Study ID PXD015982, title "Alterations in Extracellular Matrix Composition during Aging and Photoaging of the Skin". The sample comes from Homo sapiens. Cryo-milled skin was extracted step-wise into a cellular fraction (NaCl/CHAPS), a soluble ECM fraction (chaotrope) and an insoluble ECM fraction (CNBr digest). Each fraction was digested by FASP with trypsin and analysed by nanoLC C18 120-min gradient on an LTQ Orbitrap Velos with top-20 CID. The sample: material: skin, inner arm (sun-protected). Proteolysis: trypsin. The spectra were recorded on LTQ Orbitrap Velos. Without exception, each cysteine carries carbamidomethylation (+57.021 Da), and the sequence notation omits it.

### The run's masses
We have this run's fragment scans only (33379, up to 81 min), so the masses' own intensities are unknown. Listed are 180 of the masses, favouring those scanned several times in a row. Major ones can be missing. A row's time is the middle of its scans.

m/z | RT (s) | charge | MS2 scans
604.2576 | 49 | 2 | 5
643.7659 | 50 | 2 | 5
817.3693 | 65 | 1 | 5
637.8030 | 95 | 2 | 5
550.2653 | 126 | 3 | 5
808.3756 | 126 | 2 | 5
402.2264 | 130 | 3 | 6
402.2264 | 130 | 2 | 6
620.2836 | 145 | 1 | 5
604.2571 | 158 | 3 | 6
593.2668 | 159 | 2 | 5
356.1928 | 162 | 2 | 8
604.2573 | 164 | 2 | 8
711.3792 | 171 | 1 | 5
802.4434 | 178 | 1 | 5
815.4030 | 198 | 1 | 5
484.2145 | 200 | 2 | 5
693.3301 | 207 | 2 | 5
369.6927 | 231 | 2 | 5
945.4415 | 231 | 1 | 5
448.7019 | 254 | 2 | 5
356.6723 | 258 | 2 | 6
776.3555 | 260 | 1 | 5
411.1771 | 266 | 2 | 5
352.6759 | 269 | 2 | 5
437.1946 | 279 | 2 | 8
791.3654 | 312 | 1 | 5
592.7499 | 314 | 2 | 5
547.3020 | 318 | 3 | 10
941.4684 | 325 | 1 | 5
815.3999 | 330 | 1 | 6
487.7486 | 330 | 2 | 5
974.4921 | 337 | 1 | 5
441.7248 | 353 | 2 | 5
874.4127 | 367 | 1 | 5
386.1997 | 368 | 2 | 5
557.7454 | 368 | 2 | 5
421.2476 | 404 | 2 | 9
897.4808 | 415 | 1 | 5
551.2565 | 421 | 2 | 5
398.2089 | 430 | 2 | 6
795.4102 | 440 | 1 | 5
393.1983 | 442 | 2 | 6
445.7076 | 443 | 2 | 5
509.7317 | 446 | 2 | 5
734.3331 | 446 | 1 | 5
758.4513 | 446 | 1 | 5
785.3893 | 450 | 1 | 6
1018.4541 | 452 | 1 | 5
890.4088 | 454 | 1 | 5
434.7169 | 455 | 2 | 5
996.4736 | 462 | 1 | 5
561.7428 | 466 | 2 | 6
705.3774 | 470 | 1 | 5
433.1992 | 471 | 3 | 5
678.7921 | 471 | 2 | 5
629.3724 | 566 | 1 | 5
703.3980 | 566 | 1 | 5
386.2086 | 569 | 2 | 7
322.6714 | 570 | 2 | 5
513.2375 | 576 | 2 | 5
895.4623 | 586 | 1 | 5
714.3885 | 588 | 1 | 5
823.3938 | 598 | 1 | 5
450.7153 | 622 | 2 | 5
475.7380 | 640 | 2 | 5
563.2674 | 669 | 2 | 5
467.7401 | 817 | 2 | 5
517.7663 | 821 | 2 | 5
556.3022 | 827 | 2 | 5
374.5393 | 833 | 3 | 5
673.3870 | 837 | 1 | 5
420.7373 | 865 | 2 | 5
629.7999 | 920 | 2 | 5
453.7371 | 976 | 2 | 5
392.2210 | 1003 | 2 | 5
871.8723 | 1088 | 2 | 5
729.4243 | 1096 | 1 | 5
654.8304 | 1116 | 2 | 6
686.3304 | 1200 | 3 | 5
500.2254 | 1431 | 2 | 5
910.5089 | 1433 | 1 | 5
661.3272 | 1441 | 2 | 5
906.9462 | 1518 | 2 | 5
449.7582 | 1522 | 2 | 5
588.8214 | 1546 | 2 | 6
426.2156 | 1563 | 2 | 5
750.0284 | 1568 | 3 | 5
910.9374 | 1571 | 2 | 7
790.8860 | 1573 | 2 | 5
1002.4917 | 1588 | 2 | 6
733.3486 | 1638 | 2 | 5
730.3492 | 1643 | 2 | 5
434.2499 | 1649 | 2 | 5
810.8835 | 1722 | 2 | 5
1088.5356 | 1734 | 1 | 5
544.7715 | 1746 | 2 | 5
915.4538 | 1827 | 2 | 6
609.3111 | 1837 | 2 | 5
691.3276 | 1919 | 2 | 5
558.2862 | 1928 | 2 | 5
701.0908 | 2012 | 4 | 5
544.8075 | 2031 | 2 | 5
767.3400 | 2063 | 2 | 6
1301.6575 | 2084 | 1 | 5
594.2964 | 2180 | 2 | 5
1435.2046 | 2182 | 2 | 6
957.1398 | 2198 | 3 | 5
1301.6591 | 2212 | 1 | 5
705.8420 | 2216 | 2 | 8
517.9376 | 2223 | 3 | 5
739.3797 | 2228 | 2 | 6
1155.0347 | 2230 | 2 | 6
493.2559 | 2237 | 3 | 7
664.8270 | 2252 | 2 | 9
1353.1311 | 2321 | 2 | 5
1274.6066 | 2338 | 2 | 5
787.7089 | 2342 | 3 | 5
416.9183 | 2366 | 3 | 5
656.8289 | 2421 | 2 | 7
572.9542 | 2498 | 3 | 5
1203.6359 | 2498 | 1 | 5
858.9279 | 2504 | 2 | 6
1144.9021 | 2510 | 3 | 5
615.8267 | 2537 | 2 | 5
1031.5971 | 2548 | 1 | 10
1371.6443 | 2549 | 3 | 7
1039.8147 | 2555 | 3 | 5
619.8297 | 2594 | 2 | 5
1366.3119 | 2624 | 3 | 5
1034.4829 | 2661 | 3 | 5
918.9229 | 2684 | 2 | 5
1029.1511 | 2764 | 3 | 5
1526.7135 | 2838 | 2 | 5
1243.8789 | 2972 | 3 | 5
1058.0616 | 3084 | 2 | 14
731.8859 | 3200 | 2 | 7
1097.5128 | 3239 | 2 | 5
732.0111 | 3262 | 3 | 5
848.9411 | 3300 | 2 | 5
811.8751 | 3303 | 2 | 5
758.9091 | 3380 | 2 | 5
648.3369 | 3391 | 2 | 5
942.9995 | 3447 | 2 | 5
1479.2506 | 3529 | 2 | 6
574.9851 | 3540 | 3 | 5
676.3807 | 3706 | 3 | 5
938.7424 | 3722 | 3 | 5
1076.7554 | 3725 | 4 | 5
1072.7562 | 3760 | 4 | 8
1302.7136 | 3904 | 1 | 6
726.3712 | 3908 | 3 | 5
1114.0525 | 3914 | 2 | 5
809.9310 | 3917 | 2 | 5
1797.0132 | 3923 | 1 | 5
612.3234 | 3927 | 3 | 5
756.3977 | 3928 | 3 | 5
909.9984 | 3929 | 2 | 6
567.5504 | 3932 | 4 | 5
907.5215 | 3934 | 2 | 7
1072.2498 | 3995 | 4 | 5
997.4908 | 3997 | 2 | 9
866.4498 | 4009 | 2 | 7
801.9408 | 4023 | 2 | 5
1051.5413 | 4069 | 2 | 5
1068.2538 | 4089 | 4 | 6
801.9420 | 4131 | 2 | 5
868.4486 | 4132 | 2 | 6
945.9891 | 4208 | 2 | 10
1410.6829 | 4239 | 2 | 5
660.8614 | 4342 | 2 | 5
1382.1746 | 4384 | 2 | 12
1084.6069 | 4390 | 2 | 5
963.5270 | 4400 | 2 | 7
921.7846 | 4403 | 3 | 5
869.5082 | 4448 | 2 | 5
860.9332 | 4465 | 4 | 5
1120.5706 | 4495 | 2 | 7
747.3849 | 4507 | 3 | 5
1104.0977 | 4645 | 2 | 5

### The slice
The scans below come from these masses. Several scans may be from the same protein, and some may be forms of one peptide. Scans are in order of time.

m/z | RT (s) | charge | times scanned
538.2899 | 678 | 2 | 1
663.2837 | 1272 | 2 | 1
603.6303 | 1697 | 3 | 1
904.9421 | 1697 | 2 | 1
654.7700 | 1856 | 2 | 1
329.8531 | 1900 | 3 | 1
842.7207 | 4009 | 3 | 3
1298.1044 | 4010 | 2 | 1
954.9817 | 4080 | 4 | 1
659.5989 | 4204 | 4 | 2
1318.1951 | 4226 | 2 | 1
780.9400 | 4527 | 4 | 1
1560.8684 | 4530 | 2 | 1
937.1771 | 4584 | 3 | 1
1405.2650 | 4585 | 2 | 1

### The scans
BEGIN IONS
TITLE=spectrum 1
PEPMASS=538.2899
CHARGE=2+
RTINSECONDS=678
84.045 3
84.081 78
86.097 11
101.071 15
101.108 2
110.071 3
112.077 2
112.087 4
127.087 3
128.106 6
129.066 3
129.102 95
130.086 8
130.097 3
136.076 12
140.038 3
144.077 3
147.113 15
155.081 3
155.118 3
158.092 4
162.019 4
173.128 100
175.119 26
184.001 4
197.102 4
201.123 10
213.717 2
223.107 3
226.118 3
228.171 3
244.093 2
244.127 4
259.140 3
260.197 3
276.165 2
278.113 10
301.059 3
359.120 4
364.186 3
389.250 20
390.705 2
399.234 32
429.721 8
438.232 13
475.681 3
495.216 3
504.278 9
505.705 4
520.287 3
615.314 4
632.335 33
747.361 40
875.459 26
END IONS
Possible sequences:
1) TVKDQDITR (99%)
Annotation: [(84.045, "imm. Q-NH3"), (84.081, "imm. K-NH3"), (86.097, "imm. L/I"), (101.071, "imm. Q"), (101.108, "imm. K"), (112.087, "imm. R-NH3"), (158.092, "y1-NH3"), (173.128, "a2"), (175.119, "y1"), (201.123, "b2"), (228.171, "int(VK)"), (244.093, "int(DQ)"), (244.127, "y4-NH3++"), (259.140, "y2-NH3"), (276.165, "y2"), (359.120, "int(DQD)"), (389.250, "y3"), (429.721, "y7-NH3++"), (438.232, "y7++"), (504.278, "y4"), (615.314, "y5-NH3"), (632.335, "y5"), (747.361, "y6"), (875.459, "y7")]

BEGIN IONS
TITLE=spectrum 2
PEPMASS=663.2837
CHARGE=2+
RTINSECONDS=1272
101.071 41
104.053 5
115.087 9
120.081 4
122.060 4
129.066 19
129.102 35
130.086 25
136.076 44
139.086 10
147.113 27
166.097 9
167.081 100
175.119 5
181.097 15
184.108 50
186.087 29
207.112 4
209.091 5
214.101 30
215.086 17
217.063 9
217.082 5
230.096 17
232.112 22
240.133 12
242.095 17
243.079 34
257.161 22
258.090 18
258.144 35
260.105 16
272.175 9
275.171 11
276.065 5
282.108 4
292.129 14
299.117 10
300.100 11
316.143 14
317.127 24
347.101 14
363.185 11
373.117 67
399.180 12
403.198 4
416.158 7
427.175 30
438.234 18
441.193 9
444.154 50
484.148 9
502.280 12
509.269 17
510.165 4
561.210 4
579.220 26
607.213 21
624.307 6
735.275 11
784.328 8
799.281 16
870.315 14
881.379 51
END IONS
Possible sequences:
1) QMGQPCDAYQK (99%)
Annotation: [(101.071, "a1"), (104.053, "imm. M"), (129.102, "y1-H2O"), (130.086, "y1-NH3"), (136.076, "imm. Y"), (147.113, "y1"), (186.087, "int(GQ)"), (230.096, "int(PC-CO)"), (232.112, "a2"), (242.095, "b2-H2O"), (243.079, "b2-NH3"), (257.161, "y2-H2O"), (258.090, "int(PC)"), (258.144, "y2-NH3"), (260.105, "b2"), (275.171, "y2"), (276.065, "int(CD)"), (292.129, "int(YQ)"), (299.117, "b3-H2O"), (300.100, "b3-NH3"), (317.127, "b3"), (347.101, "int(CDA)"), (373.117, "int(PCD)"), (427.175, "b4-H2O"), (438.234, "y3"), (441.193, "y7++"), (444.154, "int(PCDA)"), (509.269, "y4"), (510.165, "int(CDAY)"), (607.213, "int(PCDAY)"), (735.275, "int(PCDAYQ)"), (784.328, "y6"), (799.281, "b7-H2O"), (870.315, "b8-H2O"), (881.379, "y7")]

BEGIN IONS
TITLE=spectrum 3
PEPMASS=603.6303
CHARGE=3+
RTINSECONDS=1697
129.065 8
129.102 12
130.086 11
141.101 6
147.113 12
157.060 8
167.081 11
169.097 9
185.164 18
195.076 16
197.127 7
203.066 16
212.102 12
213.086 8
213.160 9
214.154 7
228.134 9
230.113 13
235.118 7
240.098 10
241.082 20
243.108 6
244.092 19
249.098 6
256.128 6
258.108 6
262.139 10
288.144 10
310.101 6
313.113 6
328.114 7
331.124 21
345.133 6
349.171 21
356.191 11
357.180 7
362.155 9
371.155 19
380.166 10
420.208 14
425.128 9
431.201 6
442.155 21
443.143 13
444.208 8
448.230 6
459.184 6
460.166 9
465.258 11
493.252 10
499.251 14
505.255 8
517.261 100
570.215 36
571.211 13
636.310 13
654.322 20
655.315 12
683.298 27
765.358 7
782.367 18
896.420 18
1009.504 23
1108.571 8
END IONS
Possible sequences:
1) QESDQLVLNQHPASDK (99%)
Annotation: [(129.102, "y1-H2O"), (130.086, "y1-NH3"), (141.101, "int(PA-CO)"), (147.113, "y1"), (169.097, "int(PA)"), (185.164, "int(LV-CO)"), (203.066, "int(SD)"), (213.160, "int(LV)"), (228.134, "int(LN)"), (230.113, "a2"), (235.118, "int(HP)"), (240.098, "b2-H2O"), (241.082, "b2-NH3"), (243.108, "int(NQ)"), (244.092, "int(DQ)"), (256.128, "int(PAS)"), (258.108, "b2"), (262.139, "y2"), (313.113, "int(SDQ-H2O)"), (328.114, "b3-NH3"), (331.124, "int(SDQ)"), (349.171, "y3"), (356.191, "int(LNQ)"), (371.155, "int(PASD)"), (380.166, "int(NQH)"), (420.208, "y4"), (442.155, "b4-H2O"), (443.143, "b4-NH3"), (444.208, "int(SDQL)"), (460.166, "b4"), (493.252, "int(LNQH)"), (499.251, "y5-H2O"), (505.255, "y9++"), (517.261, "y5"), (570.215, "b5-H2O"), (636.310, "y6-H2O"), (654.322, "y6"), (683.298, "b6-H2O"), (765.358, "y7-NH3"), (896.420, "y8"), (1009.504, "y9"), (1108.571, "y10")]

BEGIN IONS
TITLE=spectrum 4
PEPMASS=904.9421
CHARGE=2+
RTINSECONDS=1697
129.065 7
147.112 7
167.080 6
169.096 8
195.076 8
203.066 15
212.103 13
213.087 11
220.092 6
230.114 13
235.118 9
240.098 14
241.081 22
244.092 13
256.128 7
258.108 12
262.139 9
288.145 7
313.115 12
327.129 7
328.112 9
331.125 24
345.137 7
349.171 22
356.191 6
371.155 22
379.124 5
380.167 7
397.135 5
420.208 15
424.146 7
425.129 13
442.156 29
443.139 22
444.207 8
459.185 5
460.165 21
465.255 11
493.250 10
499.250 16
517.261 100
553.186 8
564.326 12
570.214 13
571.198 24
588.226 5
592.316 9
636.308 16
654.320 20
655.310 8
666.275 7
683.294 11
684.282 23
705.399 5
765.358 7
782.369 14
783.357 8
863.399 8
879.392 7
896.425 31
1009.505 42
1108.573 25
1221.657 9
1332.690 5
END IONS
The same neutral mass as scan 3, in a different charge state and at about the same time. Shared peaks include that scan's y2, y3, y4, y5, y6, y8, y9 and y10.
Possible sequences:
1) QESDQLVLNQHPASDK (99%)
Annotation: [(147.112, "y1"), (169.096, "int(PA)"), (203.066, "int(SD)"), (230.114, "a2"), (235.118, "int(HP)"), (240.098, "b2-H2O"), (241.081, "b2-NH3"), (244.092, "int(DQ)"), (256.128, "int(PAS)"), (258.108, "b2"), (262.139, "y2"), (313.115, "int(SDQ-H2O)"), (327.129, "b3-H2O"), (328.112, "b3-NH3"), (331.125, "int(SDQ)"), (345.137, "b3"), (349.171, "y3"), (356.191, "int(LNQ)"), (371.155, "int(PASD)"), (380.167, "int(NQH)"), (420.208, "y4"), (442.156, "b4-H2O"), (443.139, "b4-NH3"), (444.207, "int(SDQL)"), (460.165, "b4"), (493.250, "int(LNQH)"), (499.250, "y5-H2O"), (517.261, "y5"), (570.214, "b5-H2O"), (571.198, "b5-NH3"), (588.226, "b5"), (636.308, "y6-H2O"), (654.320, "y6"), (683.294, "b6-H2O"), (684.282, "b6-NH3"), (765.358, "y7-NH3"), (783.357, "b7-NH3"), (879.392, "y8-NH3"), (896.425, "y8"), (1009.505, "y9"), (1108.573, "y10"), (1221.657, "y11"), (1332.690, "y12-NH3")]

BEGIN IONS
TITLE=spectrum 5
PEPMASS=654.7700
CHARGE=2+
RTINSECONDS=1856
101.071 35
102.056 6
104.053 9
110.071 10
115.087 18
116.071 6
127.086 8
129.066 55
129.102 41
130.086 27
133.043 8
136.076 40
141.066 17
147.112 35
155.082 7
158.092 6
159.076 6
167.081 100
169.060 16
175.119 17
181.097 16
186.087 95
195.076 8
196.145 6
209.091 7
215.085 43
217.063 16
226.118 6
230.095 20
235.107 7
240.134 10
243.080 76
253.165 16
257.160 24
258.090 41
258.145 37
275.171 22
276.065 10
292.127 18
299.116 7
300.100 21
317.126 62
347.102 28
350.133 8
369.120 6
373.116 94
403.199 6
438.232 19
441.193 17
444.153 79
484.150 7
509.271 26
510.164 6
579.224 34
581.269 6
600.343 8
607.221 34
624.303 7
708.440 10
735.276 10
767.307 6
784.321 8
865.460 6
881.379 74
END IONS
Compared with scan 2, the neutral mass is about 17.03 Da lighter. Recurring here: that scan's y1, y2, y3, y4, y6, y7 and y7++. Shifted by that mass: that scan's b2 to 243.080, b3 to 300.100.
Possible sequences:
1) [Gln->pyro-Glu]-QMGQPCDAYQK (99%)
Annotation: [(101.071, "imm. Q"), (104.053, "imm. M"), (129.102, "y1-H2O"), (130.086, "y1-NH3"), (133.043, "imm. C(cam)"), (136.076, "imm. Y"), (147.112, "y1"), (215.085, "a2"), (243.080, "b2"), (257.160, "y2-H2O"), (258.145, "y2-NH3"), (275.171, "y2"), (300.100, "b3"), (317.126, "int(MGQ)"), (347.102, "int(CDA)"), (350.133, "int(DAY)"), (373.116, "int(PCD)"), (438.232, "y3"), (441.193, "y7++"), (444.153, "int(PCDA)"), (509.271, "y4"), (510.164, "int(CDAY)"), (607.221, "int(PCDAY)"), (624.303, "y5"), (735.276, "int(PCDAYQ)"), (767.307, "y6-NH3"), (784.321, "y6"), (881.379, "y7")]

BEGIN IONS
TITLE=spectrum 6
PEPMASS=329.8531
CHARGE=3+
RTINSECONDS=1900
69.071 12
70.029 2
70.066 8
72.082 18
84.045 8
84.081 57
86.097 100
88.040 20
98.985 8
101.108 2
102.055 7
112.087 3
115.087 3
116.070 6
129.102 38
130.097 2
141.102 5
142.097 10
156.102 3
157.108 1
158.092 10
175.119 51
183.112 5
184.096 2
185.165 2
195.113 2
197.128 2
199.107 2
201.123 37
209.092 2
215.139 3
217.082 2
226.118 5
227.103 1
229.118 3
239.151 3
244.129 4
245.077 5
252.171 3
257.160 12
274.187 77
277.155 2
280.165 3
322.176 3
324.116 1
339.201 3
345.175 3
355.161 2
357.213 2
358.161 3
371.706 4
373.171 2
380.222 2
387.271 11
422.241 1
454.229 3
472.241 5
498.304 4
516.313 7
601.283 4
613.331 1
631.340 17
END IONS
Possible sequences:
1) DLKDEIVR (99%)
Annotation: [(72.082, "imm. V"), (84.045, "imm. E-H2O"), (84.081, "imm. K-NH3"), (86.097, "imm. L/I"), (88.040, "a1"), (101.108, "imm. K"), (102.055, "imm. E"), (112.087, "imm. R-NH3"), (157.108, "y1-H2O"), (158.092, "y1-NH3"), (175.119, "y1"), (201.123, "a2"), (217.082, "int(DE-CO)"), (229.118, "b2"), (244.129, "int(KD)"), (245.077, "int(DE)"), (257.160, "y2-NH3"), (274.187, "y2"), (339.201, "b3-H2O"), (355.161, "int(KDE-H2O)"), (357.213, "b3"), (358.161, "int(DEI)"), (371.706, "y6-NH3++"), (373.171, "int(KDE)"), (380.222, "y6++"), (387.271, "y3"), (454.229, "b4-H2O"), (472.241, "b4"), (498.304, "y4-H2O"), (516.313, "y4"), (601.283, "b5"), (613.331, "y5-H2O"), (631.340, "y5")]

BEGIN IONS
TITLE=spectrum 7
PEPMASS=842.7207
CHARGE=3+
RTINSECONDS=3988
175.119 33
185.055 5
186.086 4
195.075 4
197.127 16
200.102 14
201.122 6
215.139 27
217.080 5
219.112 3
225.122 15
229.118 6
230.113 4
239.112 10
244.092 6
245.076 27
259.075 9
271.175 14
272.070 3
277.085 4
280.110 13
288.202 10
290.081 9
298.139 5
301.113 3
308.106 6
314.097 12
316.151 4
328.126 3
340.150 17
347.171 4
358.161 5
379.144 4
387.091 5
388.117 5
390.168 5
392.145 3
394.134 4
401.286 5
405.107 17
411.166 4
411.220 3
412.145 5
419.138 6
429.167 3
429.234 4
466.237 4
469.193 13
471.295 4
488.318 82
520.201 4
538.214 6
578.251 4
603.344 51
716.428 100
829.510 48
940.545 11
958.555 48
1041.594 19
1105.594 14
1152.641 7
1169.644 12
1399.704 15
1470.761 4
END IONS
Possible sequences:
1) ELDECFAQANDQM[Oxidation]EILDSLIR (99%)
Annotation: [(175.119, "y1"), (186.086, "int(AN)"), (200.102, "int(AQ)"), (201.122, "int(SL)"), (215.139, "a2"), (217.080, "int(DE-CO)"), (219.112, "int(FA)"), (225.122, "b2-H2O"), (229.118, "int(LD)"), (244.092, "int(DQ)"), (245.076, "int(DE)"), (259.075, "int(M[Oxidation]E-H2O)"), (271.175, "y2-NH3"), (272.070, "int(EC-H2O)"), (277.085, "int(M[Oxidation]E)"), (280.110, "int(CF-CO)"), (288.202, "y2"), (290.081, "int(EC)"), (298.139, "int(LDS-H2O)"), (301.113, "int(AND)"), (308.106, "int(CF)"), (316.151, "int(LDS)"), (340.150, "b3-H2O"), (347.171, "int(FAQ)"), (358.161, "b3"), (379.144, "int(CFA)"), (390.168, "int(M[Oxidation]EI)"), (401.286, "y3"), (405.107, "int(DEC)"), (429.234, "int(ILDS)"), (469.193, "b4-H2O"), (471.295, "y4-NH3"), (488.318, "y4"), (603.344, "y5"), (716.428, "y6"), (829.510, "y7"), (940.545, "y8-H2O"), (958.555, "y8"), (1041.594, "y9-CH4SO"), (1105.594, "y9"), (1169.644, "y10-CH4SO")]

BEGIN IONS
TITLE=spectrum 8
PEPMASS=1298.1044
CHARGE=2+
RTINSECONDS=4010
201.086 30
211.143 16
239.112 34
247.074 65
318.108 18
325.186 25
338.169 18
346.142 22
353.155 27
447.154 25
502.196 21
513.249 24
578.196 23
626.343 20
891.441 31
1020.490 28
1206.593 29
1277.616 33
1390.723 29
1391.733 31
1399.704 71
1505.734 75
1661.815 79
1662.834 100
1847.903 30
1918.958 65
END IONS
Possible sequences:
1) AEMDMVAWGVDLASVEQHINSHR (99%)
Annotation: [(201.086, "b2"), (247.074, "int(MD)"), (346.142, "int(DMV)"), (447.154, "b4"), (513.249, "y4"), (578.196, "b5"), (626.343, "y5"), (891.441, "y7"), (1020.490, "y8"), (1206.593, "y10"), (1277.616, "y11"), (1390.723, "y12"), (1391.733, "y12 iso1"), (1505.734, "y13"), (1661.815, "y15"), (1847.903, "y16"), (1918.958, "y17")]

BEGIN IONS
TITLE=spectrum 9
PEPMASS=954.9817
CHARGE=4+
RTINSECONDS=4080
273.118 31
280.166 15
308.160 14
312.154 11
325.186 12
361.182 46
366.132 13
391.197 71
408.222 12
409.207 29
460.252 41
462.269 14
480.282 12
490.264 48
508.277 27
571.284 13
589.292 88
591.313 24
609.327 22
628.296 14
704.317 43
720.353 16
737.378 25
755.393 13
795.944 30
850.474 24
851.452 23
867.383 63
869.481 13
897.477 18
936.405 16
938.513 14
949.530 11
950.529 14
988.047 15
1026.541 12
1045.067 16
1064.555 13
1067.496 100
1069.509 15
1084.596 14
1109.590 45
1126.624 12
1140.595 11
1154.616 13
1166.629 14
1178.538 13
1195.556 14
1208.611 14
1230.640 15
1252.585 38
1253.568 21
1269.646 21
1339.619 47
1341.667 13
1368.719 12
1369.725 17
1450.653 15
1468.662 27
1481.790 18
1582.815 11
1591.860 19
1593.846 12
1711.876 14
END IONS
Possible sequences:
1) QPVTVTELVDSGILRPSTVNELESGQISYDEVGER (90%)
Annotation: [(273.118, "int(SGQ)"), (308.160, "b3-NH3"), (325.186, "b3"), (361.182, "y3"), (366.132, "int(SYD)"), (408.222, "b4-H2O"), (409.207, "b4-NH3"), (460.252, "y4"), (508.277, "b5-NH3"), (571.284, "y5-H2O"), (589.292, "y5"), (609.327, "b6-NH3"), (628.296, "int(PSTVNE)"), (704.317, "y6"), (737.378, "b7-H2O"), (755.393, "b7"), (795.944, "b15-H2O++"), (850.474, "b8-H2O"), (851.452, "b8-NH3"), (867.383, "y7"), (936.405, "y8-H2O"), (938.513, "b18-H2O++"), (949.530, "b9-H2O"), (988.047, "b19-H2O++"), (1045.067, "b20-H2O++"), (1064.555, "b10-H2O"), (1067.496, "y9"), (1109.590, "b21-H2O++"), (1166.629, "b22-NH3++"), (1178.538, "y10-NH3"), (1195.556, "y10"), (1208.611, "b12-H2O"), (1230.640, "b23-H2O++"), (1252.585, "y11"), (1339.619, "y12"), (1450.653, "y13-H2O"), (1468.662, "y13"), (1591.860, "b15-NH3")]

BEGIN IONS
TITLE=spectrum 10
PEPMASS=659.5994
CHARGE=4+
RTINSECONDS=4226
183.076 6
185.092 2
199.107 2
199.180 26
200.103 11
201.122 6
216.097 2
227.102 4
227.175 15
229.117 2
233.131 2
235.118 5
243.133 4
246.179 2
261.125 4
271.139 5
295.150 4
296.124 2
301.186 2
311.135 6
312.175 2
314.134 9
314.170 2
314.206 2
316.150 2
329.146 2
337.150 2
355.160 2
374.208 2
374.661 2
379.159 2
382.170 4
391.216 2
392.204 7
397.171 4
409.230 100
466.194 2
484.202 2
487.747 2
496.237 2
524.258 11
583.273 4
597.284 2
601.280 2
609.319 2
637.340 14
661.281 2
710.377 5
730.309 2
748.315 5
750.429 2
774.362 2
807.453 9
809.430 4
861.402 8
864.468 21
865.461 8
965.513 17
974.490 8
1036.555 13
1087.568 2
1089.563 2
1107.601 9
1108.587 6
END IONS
Possible sequences:
1) LISPESTVM[Oxidation]LLEAQAATGGIIDPHR (99%)
Annotation: [(185.092, "int(SP)"), (199.107, "int(PE-CO)"), (199.180, "a2"), (200.103, "int(AQ)"), (201.122, "int(IS)"), (216.097, "int(TGG)"), (227.102, "int(PE)"), (227.175, "b2"), (229.117, "int(ID)"), (233.131, "int(M[Oxidation]L-CO)"), (235.118, "int(PH)"), (243.133, "int(LE)"), (261.125, "int(M[Oxidation]L)"), (271.139, "int(AQA)"), (295.150, "y2-NH3"), (296.124, "int(SPE-H2O)"), (311.135, "int(EAQ-H2O)"), (312.175, "y2"), (314.134, "int(SPE)"), (314.170, "int(LEA)"), (314.206, "b3"), (329.146, "int(EAQ)"), (374.208, "int(M[Oxidation]LL)"), (392.204, "y3-NH3"), (409.230, "y3"), (524.258, "y4"), (609.319, "b6-H2O"), (637.340, "y5"), (661.281, "int(PESTVM[Oxidation])"), (710.377, "b7-H2O"), (750.429, "y6"), (807.453, "y7"), (809.430, "b8-H2O"), (864.468, "y8"), (965.513, "y9"), (974.490, "b9"), (1036.555, "y10"), (1087.568, "b10"), (1089.563, "y11-H2O"), (1107.601, "y11")]

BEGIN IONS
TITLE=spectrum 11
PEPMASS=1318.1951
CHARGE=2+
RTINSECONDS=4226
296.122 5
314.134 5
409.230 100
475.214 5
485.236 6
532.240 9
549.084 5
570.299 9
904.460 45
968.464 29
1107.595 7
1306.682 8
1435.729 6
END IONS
Possible sequences:
1) LISPESTVM[Oxidation]LLEAQAATGGIIDPHR (60%)
Annotation: [(296.122, "int(SPE-H2O)"), (314.134, "int(SPE)"), (409.230, "y3"), (1107.595, "y11"), (1306.682, "y13"), (1435.729, "y14")]

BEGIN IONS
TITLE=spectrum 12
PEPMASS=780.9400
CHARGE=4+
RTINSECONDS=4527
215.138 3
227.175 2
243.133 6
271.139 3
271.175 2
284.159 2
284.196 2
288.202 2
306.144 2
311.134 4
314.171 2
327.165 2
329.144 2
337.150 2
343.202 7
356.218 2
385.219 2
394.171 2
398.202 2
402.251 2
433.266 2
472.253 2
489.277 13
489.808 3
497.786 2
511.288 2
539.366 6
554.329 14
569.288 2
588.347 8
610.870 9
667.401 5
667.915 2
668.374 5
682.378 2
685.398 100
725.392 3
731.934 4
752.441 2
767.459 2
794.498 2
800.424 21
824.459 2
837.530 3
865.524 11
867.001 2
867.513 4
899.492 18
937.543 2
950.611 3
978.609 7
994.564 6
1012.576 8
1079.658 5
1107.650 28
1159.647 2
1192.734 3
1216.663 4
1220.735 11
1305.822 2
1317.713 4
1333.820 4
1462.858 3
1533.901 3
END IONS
Possible sequences:
1) IGLVRPGTALELLEAQAATGFIVDPVSNLR (99%)
Annotation: [(215.138, "int(LE-CO)"), (227.175, "int(LL)"), (243.133, "int(LE)"), (271.139, "int(AQA)"), (271.175, "y2-NH3"), (284.159, "int(PVS)"), (284.196, "b3"), (288.202, "y2"), (306.144, "int(TGF)"), (311.134, "int(EAQ-H2O)"), (314.171, "int(ALE)"), (327.165, "int(PGTA)"), (329.144, "int(EAQ)"), (343.202, "y6++"), (356.218, "int(LEL)"), (385.219, "y3-NH3"), (398.202, "int(PVSN)"), (433.266, "b9++"), (472.253, "y4-NH3"), (489.277, "y4"), (489.808, "b10++"), (497.786, "y9-H2O++"), (511.288, "int(PVSNL)"), (539.366, "b5"), (554.329, "b11++"), (569.288, "int(PGTALE)"), (588.347, "y5"), (610.870, "b12++"), (668.374, "y6-NH3"), (685.398, "y6"), (731.934, "b14++"), (767.459, "b15++"), (800.424, "y7"), (837.530, "a9"), (865.524, "b9"), (867.001, "b17++"), (899.492, "y8"), (950.611, "a10"), (978.609, "b10"), (994.564, "y9-H2O"), (1012.576, "y9"), (1079.658, "a11"), (1107.650, "b11"), (1159.647, "y10"), (1192.734, "a12"), (1216.663, "y11"), (1220.735, "b12"), (1305.822, "a13"), (1317.713, "y12"), (1333.820, "b13"), (1462.858, "b14"), (1533.901, "b15")]

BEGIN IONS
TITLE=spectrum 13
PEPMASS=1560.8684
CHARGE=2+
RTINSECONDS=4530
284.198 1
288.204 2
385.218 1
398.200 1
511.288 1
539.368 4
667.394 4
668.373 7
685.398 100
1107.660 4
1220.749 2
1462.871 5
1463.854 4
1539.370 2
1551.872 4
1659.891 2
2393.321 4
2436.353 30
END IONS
The same neutral mass as scan 12, in a different charge state and at about the same time. Recurring here: scan 12's b3, b5, b11, b12, b14, y2 and y6.
Possible sequences:
1) IGLVRPGTALELLEAQAATGFIVDPVSNLR (60%)
Annotation: [(284.198, "b3"), (288.204, "y2"), (385.218, "y3-NH3"), (511.288, "int(PVSNL)"), (539.368, "b5"), (667.394, "y6-H2O"), (668.373, "y6-NH3"), (685.398, "y6"), (1107.660, "b11"), (1220.749, "b12"), (1462.871, "b14"), (1551.872, "parent-H2O++"), (2436.353, "b24")]

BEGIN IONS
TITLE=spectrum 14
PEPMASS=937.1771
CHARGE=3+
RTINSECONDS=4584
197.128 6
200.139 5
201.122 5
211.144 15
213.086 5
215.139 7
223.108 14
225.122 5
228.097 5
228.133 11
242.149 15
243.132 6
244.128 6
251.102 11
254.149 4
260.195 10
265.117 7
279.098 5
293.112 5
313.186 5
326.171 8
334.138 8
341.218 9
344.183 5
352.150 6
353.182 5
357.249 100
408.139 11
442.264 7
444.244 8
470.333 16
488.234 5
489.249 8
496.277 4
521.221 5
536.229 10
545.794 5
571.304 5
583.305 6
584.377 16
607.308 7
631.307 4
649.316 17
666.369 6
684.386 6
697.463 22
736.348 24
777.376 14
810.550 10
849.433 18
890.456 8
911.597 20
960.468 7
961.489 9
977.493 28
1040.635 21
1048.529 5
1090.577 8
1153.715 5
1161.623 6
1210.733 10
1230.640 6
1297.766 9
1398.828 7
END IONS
Possible sequences:
1) SIKDYELQLASYTSGLETLLNIPIK (99%)
Annotation: [(197.128, "int(TL-H2O)"), (200.139, "int(LN-CO)"), (201.122, "b2"), (211.144, "int(IP)"), (215.139, "int(TL)"), (223.108, "int(SY-CO)"), (225.122, "int(EL-H2O)"), (228.133, "int(LN)"), (242.149, "int(LQ)"), (243.132, "int(EL)"), (244.128, "int(KD)"), (251.102, "int(SY)"), (260.195, "y2"), (265.117, "int(YT)"), (279.098, "int(DY)"), (293.112, "int(YE)"), (313.186, "int(QLA)"), (326.171, "int(LET-H2O)"), (334.138, "int(SYT-H2O)"), (341.218, "int(LLN)"), (344.183, "int(LET)"), (352.150, "int(SYT)"), (357.249, "y3"), (408.139, "int(DYE)"), (442.264, "int(TLLN)"), (444.244, "b4"), (470.333, "y4"), (489.249, "b8++"), (521.221, "int(DYEL)"), (545.794, "b9++"), (584.377, "y5"), (607.308, "b5"), (697.463, "y6"), (736.348, "b6"), (810.550, "y7"), (849.433, "b7"), (911.597, "y8"), (960.468, "b8-NH3"), (977.493, "b8"), (1040.635, "y9"), (1048.529, "b19-NH3++"), (1090.577, "b9"), (1153.715, "y10"), (1161.623, "b10"), (1210.733, "y11"), (1230.640, "b11-H2O"), (1297.766, "y12"), (1398.828, "y13")]

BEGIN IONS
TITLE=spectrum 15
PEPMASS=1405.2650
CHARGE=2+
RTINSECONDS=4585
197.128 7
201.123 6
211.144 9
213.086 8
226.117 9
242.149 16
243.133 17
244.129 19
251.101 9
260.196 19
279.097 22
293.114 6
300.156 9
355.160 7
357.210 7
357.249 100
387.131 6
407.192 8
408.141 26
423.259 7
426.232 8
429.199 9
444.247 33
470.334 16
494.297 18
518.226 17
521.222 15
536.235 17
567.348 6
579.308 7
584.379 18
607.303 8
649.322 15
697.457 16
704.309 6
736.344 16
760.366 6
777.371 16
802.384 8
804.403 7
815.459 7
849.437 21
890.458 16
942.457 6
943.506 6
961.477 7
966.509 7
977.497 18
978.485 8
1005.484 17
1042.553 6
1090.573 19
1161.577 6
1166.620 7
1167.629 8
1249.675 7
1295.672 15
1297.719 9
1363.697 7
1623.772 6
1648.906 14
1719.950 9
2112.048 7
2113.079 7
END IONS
The same neutral mass as scan 14, in a different charge state and at about the same time. Recurring here: scan 14's b7, b8, b9, y2, y3, y4, y5 and y6.
Possible sequences:
1) SIKDYELQLASYTSGLETLLNIPIK (99%)
Annotation: [(201.123, "b2"), (211.144, "int(IP)"), (242.149, "int(LQ)"), (243.133, "int(EL)"), (244.129, "int(KD)"), (251.101, "int(SY)"), (260.196, "y2"), (279.097, "int(DY)"), (293.114, "int(YE)"), (300.156, "int(GLE)"), (357.210, "int(IKD)"), (357.249, "y3"), (407.192, "int(KDY)"), (408.141, "int(DYE)"), (426.232, "b4-H2O"), (444.247, "b4"), (470.334, "y4"), (521.222, "int(DYEL)"), (536.235, "int(KDYE)"), (567.348, "y5-NH3"), (584.379, "y5"), (607.303, "b5"), (697.457, "y6"), (736.344, "b6"), (849.437, "b7"), (977.497, "b8"), (1090.573, "b9"), (1161.577, "b21-H2O++"), (1648.906, "y15"), (1719.950, "y16"), (2113.079, "b19")]

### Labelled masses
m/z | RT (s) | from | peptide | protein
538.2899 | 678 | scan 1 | TVKDQDITR | DSP
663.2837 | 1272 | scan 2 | QMGQPCDAYQK | DSP
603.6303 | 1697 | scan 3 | QESDQLVLNQHPASDK | DSP
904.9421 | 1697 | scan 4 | QESDQLVLNQHPASDK | DSP
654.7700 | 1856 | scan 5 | [Gln->pyro-Glu]-QMGQPCDAYQK | DSP
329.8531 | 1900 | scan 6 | DLKDEIVR | DSP
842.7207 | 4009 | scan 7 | ELDECFAQANDQM[Oxidation]EILDSLIR | DSP
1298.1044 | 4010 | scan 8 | AEMDMVAWGVDLASVEQHINSHR | DSP
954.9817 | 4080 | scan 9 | QPVTVTELVDSGILRPSTVNELESGQISYDEVGER | DSP
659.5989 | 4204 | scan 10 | LISPESTVM[Oxidation]LLEAQAATGGIIDPHR | DSP
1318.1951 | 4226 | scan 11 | LISPESTVM[Oxidation]LLEAQAATGGIIDPHR (uncertain) | DSP, if the peptide is right
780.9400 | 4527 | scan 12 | IGLVRPGTALELLEAQAATGFIVDPVSNLR | DSP
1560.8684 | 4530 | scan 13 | IGLVRPGTALELLEAQAATGFIVDPVSNLR (uncertain) | DSP, if the peptide is right
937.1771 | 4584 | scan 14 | SIKDYELQLASYTSGLETLLNIPIK | DSP
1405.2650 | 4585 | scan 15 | SIKDYELQLASYTSGLETLLNIPIK | DSP

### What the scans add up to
- Scans 1, 2, 3, 4, 5, 6, 7, 8, 9, 10, 12, 14 and 15: 10 peptides of Desmoplakin (DSP, P15924). These scans cover residues 106-126, 130-140, 200-222, 331-346, 957-981, 1248-1255, 1550-1558, 2039-2063, 2215-2249 and 2280-2309 of its 2871 residues. Scans 11 and 13 may belong here too.